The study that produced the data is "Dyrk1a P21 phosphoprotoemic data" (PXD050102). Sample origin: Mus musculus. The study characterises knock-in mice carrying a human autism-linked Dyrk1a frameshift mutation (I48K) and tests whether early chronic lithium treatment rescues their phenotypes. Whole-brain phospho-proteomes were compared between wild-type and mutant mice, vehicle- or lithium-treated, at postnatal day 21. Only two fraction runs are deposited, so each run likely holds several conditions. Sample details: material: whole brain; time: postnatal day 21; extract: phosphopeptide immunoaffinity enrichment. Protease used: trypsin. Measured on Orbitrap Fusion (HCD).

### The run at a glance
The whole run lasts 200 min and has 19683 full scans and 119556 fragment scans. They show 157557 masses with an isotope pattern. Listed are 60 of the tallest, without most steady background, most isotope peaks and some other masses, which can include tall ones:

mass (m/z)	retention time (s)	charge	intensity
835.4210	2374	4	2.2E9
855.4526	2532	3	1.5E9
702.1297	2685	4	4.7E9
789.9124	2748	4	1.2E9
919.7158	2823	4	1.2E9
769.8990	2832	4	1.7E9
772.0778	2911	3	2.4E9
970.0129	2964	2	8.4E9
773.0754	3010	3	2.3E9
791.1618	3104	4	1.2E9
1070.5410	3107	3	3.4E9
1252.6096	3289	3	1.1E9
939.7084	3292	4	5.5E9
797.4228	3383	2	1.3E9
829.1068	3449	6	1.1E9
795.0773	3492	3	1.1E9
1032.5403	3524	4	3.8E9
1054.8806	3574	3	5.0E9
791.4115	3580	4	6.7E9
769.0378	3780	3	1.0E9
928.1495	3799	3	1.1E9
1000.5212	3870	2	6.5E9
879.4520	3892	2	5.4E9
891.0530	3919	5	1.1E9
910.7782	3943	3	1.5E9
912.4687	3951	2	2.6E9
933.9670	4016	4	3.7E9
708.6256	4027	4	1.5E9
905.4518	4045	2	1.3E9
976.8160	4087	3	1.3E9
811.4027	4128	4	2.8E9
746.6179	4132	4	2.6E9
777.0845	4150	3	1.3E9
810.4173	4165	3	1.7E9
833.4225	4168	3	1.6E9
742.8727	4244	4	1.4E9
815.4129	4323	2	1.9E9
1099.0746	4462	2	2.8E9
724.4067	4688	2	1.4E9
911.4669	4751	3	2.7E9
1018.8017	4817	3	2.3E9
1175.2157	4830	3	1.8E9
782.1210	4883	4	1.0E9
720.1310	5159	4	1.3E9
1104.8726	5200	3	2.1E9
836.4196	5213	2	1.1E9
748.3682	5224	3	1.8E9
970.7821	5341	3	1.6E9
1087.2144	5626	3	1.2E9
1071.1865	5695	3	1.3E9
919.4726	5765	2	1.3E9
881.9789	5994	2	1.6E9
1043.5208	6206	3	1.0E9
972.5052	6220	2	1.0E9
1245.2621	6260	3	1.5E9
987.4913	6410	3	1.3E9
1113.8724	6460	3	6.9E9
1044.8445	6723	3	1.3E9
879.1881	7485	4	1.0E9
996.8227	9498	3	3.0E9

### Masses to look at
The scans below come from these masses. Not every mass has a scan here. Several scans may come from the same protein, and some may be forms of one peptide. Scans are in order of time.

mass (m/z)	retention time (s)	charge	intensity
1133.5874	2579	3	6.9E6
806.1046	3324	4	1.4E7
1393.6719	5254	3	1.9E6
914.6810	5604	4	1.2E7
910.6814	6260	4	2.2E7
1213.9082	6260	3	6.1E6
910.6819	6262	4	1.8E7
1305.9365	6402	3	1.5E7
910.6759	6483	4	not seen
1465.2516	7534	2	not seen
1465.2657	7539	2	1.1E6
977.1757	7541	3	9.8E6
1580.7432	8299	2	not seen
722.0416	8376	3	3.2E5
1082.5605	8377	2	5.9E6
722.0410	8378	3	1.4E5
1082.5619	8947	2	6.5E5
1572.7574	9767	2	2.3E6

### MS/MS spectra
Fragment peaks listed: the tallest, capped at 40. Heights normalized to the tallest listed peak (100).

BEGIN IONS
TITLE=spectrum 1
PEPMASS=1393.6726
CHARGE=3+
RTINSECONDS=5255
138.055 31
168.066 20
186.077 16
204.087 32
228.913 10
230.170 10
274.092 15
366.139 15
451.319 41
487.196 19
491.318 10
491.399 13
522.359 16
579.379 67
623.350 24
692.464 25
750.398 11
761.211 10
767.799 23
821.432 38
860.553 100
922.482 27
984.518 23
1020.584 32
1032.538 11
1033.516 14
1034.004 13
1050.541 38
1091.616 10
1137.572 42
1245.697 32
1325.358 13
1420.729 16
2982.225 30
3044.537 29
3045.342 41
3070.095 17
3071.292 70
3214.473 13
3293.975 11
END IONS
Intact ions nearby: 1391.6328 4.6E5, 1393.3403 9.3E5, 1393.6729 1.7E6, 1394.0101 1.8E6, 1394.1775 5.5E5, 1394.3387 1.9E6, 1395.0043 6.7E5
Candidate sequences:
1. [TMTpro]-AESSAATQSPSVSSSSSGAEPSALGGGGGS[Phospho]PGAC[Carbamidomethyl]PALGAK[TMTpro] via the M+1 peak | 75%
2. [TMTpro]-AESSAATQSPSVSSSSSGAEPS[Phospho]ALGGGGGSPGAC[Carbamidomethyl]PALGAK[TMTpro] via the M+1 peak | 10%
Fragment annotation (first sequence): 451.32 y1 +K[TMTpro], 522.36 y2 +A, 579.38 y3 +G, 692.46 y4 +L, 860.55 y6 +PA, 1020.58 y7 +C[Carbamidomethyl], 1091.62 y8 +A, 1245.70 y10 +PG, 623.35 y10 2+, 1033.52 y20 2+, 750.40 b5, 821.43 b6 +A, 922.48 b7 +T, 1050.54 b8 +Q, 1137.57 b9 +S, 1420.73 b12 +PSV, 984.52 y20-H3PO4 2+, 1032.54 b8-H2O

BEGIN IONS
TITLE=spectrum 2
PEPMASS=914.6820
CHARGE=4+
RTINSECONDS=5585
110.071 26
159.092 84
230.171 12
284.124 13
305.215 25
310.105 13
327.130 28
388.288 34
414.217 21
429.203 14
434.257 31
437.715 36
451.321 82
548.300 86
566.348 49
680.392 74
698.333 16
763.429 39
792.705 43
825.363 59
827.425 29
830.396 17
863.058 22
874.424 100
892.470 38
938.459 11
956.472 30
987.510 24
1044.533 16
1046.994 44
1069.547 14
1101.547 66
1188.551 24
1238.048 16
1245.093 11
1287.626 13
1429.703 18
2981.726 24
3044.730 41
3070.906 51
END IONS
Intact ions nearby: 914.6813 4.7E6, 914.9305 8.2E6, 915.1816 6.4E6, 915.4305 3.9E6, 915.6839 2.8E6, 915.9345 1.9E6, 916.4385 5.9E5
Candidate sequences:
1. [TMTpro]-ENPNDLGGWAAHGDRES[Phospho]PADLLEM[Oxidation]NDK[TMTpro] | 99%
Fragment annotation: 451.32 y1 +K[TMTpro], 566.35 y2 +D, 680.39 y3 +N, 827.43 y4 +M[Oxidation], 414.22 y4 2+, 956.47 y5 +E, 1069.55 y6 +L, 434.26 b1 +[TMTpro]-E, 548.30 b2 +N, 874.42 b5 +PND, 987.51 b6 +L, 1044.53 b7 +G, 1101.55 b8 +G, 1287.63 b9 +W, 1429.70 b11 +AA, 825.36 b20 3+, 863.06 b21 3+ +L, 763.43 y4-CH4SO, 892.47 y5-CH4SO, 938.46 y5-H2O, 1046.99 b17-H3PO4 2+, 1188.55 b20-H3PO4 2+, 1245.09 b21-H3PO4 2+, 284.12 int(PAD), 327.13 int(PND), 110.07 imm(H), 159.09 imm(W), 305.22 tag ion

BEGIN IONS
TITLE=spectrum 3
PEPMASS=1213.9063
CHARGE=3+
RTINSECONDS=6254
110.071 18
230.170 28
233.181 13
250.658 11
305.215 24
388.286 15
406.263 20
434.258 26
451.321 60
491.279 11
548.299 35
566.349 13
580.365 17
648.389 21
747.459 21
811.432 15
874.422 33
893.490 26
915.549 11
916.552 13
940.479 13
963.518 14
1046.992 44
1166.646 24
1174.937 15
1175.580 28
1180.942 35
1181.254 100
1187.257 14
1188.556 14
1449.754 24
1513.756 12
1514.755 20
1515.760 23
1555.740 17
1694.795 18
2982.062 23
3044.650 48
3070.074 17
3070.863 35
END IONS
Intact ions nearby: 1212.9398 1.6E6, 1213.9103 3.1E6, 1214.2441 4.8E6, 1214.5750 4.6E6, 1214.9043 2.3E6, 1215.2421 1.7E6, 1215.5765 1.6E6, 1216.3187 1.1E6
Against scan 2, this peptide measures about 16.00 Da lighter. The peaks in common include scan 2's b1, b2, b5, y1 and y2. Moved by the same mass: that scan's y4 to 811.43, y5 to 940.48.
Candidate sequences:
1. [TMTpro]-ENPNDLGGWAAHGDRES[Phospho]PADLLEMNDK[TMTpro] | 90%
Fragment annotation: 451.32 y1 +K[TMTpro], 566.35 y2 +D, 811.43 y4 +MN, 940.48 y5 +E, 1166.65 y7 +LL, 1449.75 y10 +PAD, 434.26 b1 +[TMTpro]-E, 548.30 b2 +N, 874.42 b5 +PND, 1046.99 b17-H3PO4 2+, 1188.56 b20-H3PO4 2+, 406.26 a1, 1181.25 p-H3PO4 3+, 110.07 imm(H), 305.22 tag ion

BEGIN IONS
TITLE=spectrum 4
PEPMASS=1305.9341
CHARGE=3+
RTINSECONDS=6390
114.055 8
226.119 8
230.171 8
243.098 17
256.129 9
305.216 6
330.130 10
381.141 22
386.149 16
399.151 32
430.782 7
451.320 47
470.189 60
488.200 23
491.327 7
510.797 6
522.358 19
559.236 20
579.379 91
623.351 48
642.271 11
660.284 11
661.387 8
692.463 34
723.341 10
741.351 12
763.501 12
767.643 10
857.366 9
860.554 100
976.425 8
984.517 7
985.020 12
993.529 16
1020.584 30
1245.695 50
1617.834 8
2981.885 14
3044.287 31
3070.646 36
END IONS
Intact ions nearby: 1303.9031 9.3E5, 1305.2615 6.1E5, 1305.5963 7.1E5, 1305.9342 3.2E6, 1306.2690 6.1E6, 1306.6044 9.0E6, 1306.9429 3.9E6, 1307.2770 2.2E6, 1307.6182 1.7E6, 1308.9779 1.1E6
Candidate sequences:
1. [Acetyl]-AESSAATQS[Phospho]PSVSSSSSGAEPSALGGGGGSPGAC[Carbamidomethyl]PALGAK[TMTpro] | 75%
Fragment annotation: 451.32 y1 +K[TMTpro], 522.36 y2 +A, 579.38 y3 +G, 692.46 y4 +L, 763.50 y5 +A, 860.55 y6 +P, 430.78 y6 2+, 1020.58 y7 +C[Carbamidomethyl], 510.80 y7 2+, 1245.70 y10 +PGA, 623.35 y10 2+, 1617.83 y16, 993.53 y20 2+, 114.06 b1 +[Acetyl]-A, 243.10 b2 +E, 330.13 b3 +S, 488.20 b5 +SA, 559.24 b6 +A, 660.28 b7 +T, 984.52 y20-H2O 2+, 985.02 y20-NH3 2+, 399.15 b4-H2O, 470.19 b5-H2O, 642.27 b7-H2O, 857.37 b9-H3PO4, 226.12 int(PGA), 256.13 int(PSA), 386.15 int(PGAC[Carbamidomethyl]), 305.22 tag ion

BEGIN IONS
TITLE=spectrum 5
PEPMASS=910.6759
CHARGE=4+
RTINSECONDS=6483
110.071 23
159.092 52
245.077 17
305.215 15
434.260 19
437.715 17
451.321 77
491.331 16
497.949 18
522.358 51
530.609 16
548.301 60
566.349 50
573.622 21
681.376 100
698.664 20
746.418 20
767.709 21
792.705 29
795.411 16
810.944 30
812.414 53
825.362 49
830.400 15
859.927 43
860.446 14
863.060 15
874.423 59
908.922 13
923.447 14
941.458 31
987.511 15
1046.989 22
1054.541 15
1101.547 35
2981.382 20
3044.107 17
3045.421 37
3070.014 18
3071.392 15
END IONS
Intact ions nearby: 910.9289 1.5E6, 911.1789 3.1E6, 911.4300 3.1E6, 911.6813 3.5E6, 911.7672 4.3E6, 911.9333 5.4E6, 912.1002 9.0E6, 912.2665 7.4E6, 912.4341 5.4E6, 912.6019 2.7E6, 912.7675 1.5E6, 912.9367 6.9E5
The same neutral mass as scan 3, at another charge, but 4 min later. The peaks in common include scan 3's b1, b2, b5, y1 and y2.
Candidate sequences:
1. [TMTpro]-ENPNDLGGWAAHGDRES[Phospho]PADLLEMNDK[TMTpro] | 90%
Fragment annotation: 451.32 y1 +K[TMTpro], 566.35 y2 +D, 434.26 b1 +[TMTpro]-E, 548.30 b2 +N, 874.42 b5 +PND, 987.51 b6 +L, 1101.55 b8 +GG, 825.36 b20 3+, 863.06 b21 3+ +L, 923.45 y5-NH3, 1046.99 b17-H3PO4 2+, 110.07 imm(H), 159.09 imm(W), 305.22 tag ion

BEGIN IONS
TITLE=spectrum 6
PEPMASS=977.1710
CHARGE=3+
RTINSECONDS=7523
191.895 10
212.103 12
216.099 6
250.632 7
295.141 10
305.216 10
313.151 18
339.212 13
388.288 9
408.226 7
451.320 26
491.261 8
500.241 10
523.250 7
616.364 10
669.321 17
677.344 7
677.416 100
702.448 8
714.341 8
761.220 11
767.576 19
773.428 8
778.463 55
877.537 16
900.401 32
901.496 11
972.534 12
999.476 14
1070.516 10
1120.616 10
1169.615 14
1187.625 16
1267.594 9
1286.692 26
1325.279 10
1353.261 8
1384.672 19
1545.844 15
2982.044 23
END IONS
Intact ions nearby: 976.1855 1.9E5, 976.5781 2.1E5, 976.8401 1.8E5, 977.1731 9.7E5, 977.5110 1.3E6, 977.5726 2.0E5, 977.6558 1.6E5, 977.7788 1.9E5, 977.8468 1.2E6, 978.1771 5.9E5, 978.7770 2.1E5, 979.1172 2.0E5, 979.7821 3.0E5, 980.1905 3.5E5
Candidate sequences:
1. [TMTpro]-S[Phospho]LEGEVASQVPNTLNEVTPEK[TMTpro] | 99%
Fragment annotation: 451.32 y1 +K[TMTpro], 677.42 y3 +PE, 339.21 y3 2+, 778.46 y4 +T, 877.54 y5 +V, 1120.62 y7 +NE, 1545.84 y11, 773.43 y11 2+, 714.34 b3 +[TMTpro]-S[Phospho]LE, 900.40 b5 +GE, 999.48 b6 +V, 1070.52 b7 +A, 1384.67 b10 +SQV, 616.36 b3-H3PO4, 901.50 b6-H3PO4, 972.53 b7-H3PO4, 1187.63 b9-H3PO4, 1267.59 b9-H2O, 1286.69 b10-H3PO4, 212.10 int(PN), 216.10 int(SQ), 295.14 int(PNT-H2O), 313.15 int(PNT), 669.32 int(PNTLNE), 305.22 tag ion

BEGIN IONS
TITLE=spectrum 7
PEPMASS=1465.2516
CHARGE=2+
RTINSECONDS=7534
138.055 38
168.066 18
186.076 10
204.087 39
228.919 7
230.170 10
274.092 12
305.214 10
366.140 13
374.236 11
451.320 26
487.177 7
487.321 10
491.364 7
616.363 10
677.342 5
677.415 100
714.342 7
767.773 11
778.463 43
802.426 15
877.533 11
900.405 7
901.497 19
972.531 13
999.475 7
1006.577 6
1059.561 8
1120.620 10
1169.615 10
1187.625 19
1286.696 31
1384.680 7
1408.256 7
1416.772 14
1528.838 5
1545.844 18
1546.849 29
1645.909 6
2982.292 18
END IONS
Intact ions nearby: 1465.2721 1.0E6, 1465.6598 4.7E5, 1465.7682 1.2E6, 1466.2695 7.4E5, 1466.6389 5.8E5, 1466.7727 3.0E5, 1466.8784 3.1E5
The same neutral mass as scan 6, at another charge and at about the same time. Recurring here: scan 6's b6, b10, y1, y3, y4, y5, y7 and y11.
Candidate sequences:
1. [TMTpro]-S[Phospho]LEGEVASQVPNTLNEVTPEK[TMTpro] | 99%
Fragment annotation: 451.32 y1 +K[TMTpro], 677.42 y3 +PE, 778.46 y4 +T, 877.53 y5 +V, 1006.58 y6 +E, 1120.62 y7 +N, 1545.84 y11, 714.34 b3 +[TMTpro]-S[Phospho]LE, 900.41 b5 +GE, 999.48 b6 +V, 1384.68 b10, 1528.84 y11-NH3, 487.32 b2-H3PO4, 616.36 b3-H3PO4, 802.43 b5-H3PO4, 901.50 b6-H3PO4, 972.53 b7-H3PO4, 1059.56 b8-H3PO4, 1187.63 b9-H3PO4, 1286.70 b10-H3PO4, 305.21 tag ion, 1546.85 y11 isotope

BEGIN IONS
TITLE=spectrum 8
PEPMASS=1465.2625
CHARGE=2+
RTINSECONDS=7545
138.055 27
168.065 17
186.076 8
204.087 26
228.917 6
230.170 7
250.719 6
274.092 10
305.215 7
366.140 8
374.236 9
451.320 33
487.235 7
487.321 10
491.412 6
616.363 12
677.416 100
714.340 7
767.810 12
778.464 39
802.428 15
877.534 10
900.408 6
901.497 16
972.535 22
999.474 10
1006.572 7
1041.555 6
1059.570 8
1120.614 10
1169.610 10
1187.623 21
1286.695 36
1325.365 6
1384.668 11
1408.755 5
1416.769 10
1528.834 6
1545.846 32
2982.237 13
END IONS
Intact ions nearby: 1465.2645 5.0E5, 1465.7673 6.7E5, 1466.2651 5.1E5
The same neutral mass as scan 6, in a different charge state and at about the same time. Recurring here: that scan's b6, b10, y1, y3, y4, y5, y7 and y11.
Candidate sequences:
1. [TMTpro]-S[Phospho]LEGEVASQVPNTLNEVTPEK[TMTpro] | 99%
Fragment annotation: 451.32 y1 +K[TMTpro], 677.42 y3 +PE, 778.46 y4 +T, 877.53 y5 +V, 1006.57 y6 +E, 1120.61 y7 +N, 1545.85 y11, 714.34 b3 +[TMTpro]-S[Phospho]LE, 900.41 b5 +GE, 999.47 b6 +V, 1384.67 b10, 487.32 b2-H3PO4, 616.36 b3-H3PO4, 802.43 b5-H3PO4, 901.50 b6-H3PO4, 972.54 b7-H3PO4, 1059.57 b8-H3PO4, 1187.62 b9-H3PO4, 1286.70 b10-H3PO4, 305.22 tag ion

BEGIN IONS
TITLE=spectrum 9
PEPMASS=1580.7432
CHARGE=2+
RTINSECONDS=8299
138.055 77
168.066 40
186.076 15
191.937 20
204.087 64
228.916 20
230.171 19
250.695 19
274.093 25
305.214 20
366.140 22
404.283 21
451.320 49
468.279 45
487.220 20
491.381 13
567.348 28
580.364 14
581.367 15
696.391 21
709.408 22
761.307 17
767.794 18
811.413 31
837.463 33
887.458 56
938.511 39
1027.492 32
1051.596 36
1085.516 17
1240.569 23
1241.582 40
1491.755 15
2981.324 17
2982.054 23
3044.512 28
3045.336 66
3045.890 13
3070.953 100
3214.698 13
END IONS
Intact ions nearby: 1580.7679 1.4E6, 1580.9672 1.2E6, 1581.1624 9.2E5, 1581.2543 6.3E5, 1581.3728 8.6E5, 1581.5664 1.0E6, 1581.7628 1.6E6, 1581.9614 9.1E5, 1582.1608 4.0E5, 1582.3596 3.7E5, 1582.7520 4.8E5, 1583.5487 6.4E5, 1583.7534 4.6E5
Candidate sequences:
1. [TMTpro]-YVEDTDGSS[Phospho]PEDLM[Oxidation]AVLTGAEEK[TMTpro] | 70%
2. [TMTpro]-YVEDTDGS[Phospho]SPEDLM[Oxidation]AVLTGAEEK[TMTpro] | 25%
Fragment annotation (first sequence): 451.32 y1 +K[TMTpro], 580.36 y2 +E, 709.41 y3 +E, 837.46 y5 +GA, 938.51 y6 +T, 1051.60 y7 +L, 468.28 b1 +[TMTpro]-Y, 567.35 b2 +V, 696.39 b3 +E, 811.41 b4 +D, 1027.49 b6 +TD, 1240.57 b9-H3PO4, 305.21 tag ion

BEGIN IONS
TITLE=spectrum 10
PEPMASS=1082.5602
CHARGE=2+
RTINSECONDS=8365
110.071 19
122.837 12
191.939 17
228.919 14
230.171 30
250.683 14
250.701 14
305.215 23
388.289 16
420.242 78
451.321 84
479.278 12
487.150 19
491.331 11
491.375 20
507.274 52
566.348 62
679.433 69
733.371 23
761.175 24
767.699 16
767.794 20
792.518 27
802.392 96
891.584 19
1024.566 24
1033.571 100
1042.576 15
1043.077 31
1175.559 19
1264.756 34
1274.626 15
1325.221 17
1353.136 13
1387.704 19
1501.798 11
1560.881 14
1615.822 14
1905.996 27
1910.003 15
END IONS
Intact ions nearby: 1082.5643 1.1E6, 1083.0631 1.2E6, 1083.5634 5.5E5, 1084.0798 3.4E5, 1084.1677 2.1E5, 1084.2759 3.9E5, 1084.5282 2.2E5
Candidate sequences:
1. [TMTpro]-DSPES[Phospho]PFEVIIDK[TMTpro] | 99%
Fragment annotation: 451.32 y1 +K[TMTpro], 566.35 y2 +D, 679.43 y3 +I, 792.52 y4 +I, 891.58 y5 +V, 1264.76 y8 +PFE, 420.24 b1 +[TMTpro]-D, 507.27 b2 +S, 733.37 b4 +PE, 802.39 b5-H3PO4, 1175.56 b8-H3PO4, 1274.63 b9-H3PO4, 1387.70 b10-H3PO4, 1615.82 b12-H3PO4, 479.28 a2, 1033.57 p-H3PO4 2+, 305.22 tag ion

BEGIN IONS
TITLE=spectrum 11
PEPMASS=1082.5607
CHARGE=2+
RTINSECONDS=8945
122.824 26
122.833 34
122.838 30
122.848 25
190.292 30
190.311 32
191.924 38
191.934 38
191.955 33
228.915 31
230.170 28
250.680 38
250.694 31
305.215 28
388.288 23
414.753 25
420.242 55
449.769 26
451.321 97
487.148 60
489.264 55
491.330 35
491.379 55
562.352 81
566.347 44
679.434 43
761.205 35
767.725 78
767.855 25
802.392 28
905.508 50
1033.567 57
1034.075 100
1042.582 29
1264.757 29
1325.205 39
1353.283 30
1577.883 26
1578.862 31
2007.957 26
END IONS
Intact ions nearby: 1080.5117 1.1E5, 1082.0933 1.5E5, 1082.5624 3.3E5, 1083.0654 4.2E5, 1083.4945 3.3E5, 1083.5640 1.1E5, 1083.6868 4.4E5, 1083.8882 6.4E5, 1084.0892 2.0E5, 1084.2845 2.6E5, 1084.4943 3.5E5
Same precursor as scan 10, but 10 min later. A modification may sit on another residue here, which would move the fragments between the two sites. Recurring here: that scan's b1, y1, y2, y3 and y8.
Candidate sequences:
1. [TMTpro]-DS[Phospho]PESPFEVIIDK[TMTpro] | 90%
2. [TMTpro]-DSPES[Phospho]PFEVIIDK[TMTpro] | 5%
Fragment annotation (first sequence): 451.32 y1 +K[TMTpro], 566.35 y2 +D, 679.43 y3 +I, 1264.76 y8, 1577.88 y11 +PES, 420.24 b1 +[TMTpro]-D, 489.26 b2-H3PO4, 802.39 b5-H3PO4, 1033.57 p-H3PO4 2+, 305.22 tag ion, 1034.08 p-H3PO4 2+ isotope

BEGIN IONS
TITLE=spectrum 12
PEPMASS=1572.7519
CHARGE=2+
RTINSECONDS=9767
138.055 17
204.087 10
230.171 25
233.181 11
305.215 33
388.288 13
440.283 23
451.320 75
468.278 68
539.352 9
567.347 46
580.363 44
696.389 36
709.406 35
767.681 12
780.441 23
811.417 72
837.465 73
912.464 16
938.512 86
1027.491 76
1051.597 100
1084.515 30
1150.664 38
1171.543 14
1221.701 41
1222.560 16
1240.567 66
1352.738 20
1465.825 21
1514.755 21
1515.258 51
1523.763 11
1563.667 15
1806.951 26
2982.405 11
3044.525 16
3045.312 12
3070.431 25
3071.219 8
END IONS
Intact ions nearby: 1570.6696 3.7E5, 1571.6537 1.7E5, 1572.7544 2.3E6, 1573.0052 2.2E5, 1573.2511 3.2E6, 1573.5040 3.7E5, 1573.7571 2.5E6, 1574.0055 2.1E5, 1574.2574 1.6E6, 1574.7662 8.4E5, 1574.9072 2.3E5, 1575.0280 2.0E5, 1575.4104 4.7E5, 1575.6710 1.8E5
Candidate sequences:
1. [TMTpro]-YVEDTDGSS[Phospho]PEDLMAVLTGAEEK[TMTpro] | 98%
Fragment annotation: 451.32 y1 +K[TMTpro], 580.36 y2 +E, 709.41 y3 +E, 780.44 y4 +A, 837.47 y5 +G, 938.51 y6 +T, 1051.60 y7 +L, 1150.66 y8 +V, 1221.70 y9 +A, 1352.74 y10 +M, 1465.83 y11 +L, 1806.95 y14 +PED, 468.28 b1 +[TMTpro]-Y, 567.35 b2 +V, 696.39 b3 +E, 811.42 b4 +D, 912.46 b5 +T, 1027.49 b6 +D, 1084.52 b7 +G, 1171.54 b8 +S, 1240.57 b9-H3PO4, 440.28 a1, 539.35 a2, 1523.76 p-H3PO4 2+, 305.22 tag ion

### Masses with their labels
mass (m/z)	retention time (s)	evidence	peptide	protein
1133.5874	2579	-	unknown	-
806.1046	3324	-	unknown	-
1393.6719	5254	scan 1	[TMTpro]-AESSAATQSPSVSSSSSGAEPSALGGGGGS[Phospho]PGAC[Carbamidomethyl]PALGAK[TMTpro] via the M+1 peak (site uncertain)	Rtn3
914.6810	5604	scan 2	[TMTpro]-ENPNDLGGWAAHGDRES[Phospho]PADLLEM[Oxidation]NDK[TMTpro]	Rtn3
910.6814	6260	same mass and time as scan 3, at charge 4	[TMTpro]-ENPNDLGGWAAHGDRES[Phospho]PADLLEMNDK[TMTpro]	Rtn3
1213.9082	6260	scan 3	[TMTpro]-ENPNDLGGWAAHGDRES[Phospho]PADLLEMNDK[TMTpro]	Rtn3
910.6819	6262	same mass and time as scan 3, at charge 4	[TMTpro]-ENPNDLGGWAAHGDRES[Phospho]PADLLEMNDK[TMTpro]	Rtn3
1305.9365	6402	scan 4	[Acetyl]-AESSAATQS[Phospho]PSVSSSSSGAEPSALGGGGGSPGAC[Carbamidomethyl]PALGAK[TMTpro] (uncertain)	Rtn3, if the peptide is right
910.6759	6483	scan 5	[TMTpro]-ENPNDLGGWAAHGDRES[Phospho]PADLLEMNDK[TMTpro]	Rtn3
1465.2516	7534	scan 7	[TMTpro]-S[Phospho]LEGEVASQVPNTLNEVTPEK[TMTpro]	Rtn3
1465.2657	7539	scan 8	[TMTpro]-S[Phospho]LEGEVASQVPNTLNEVTPEK[TMTpro]	Rtn3
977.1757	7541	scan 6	[TMTpro]-S[Phospho]LEGEVASQVPNTLNEVTPEK[TMTpro]	Rtn3
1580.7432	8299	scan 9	[TMTpro]-YVEDTDGSS[Phospho]PEDLM[Oxidation]AVLTGAEEK[TMTpro] (site uncertain)	Rtn3
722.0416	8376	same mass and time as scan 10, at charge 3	[TMTpro]-DSPES[Phospho]PFEVIIDK[TMTpro]	Rtn3
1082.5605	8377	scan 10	[TMTpro]-DSPES[Phospho]PFEVIIDK[TMTpro]	Rtn3
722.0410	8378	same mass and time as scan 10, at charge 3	[TMTpro]-DSPES[Phospho]PFEVIIDK[TMTpro]	Rtn3
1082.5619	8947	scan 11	[TMTpro]-DS[Phospho]PESPFEVIIDK[TMTpro] (site uncertain)	Rtn3
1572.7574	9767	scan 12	[TMTpro]-YVEDTDGSS[Phospho]PEDLMAVLTGAEEK[TMTpro]	Rtn3

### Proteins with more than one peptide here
- Scans 1, 2, 3, 5, 6, 7, 8, 9, 10, 11 and 12: 5 peptides of Reticulon-3 (Rtn3, Q9ES97). These scans cover residues 2-41, 229-241, 254-280, 529-549 and 589-611 of its 964 residues. Scan 4 may belong here too.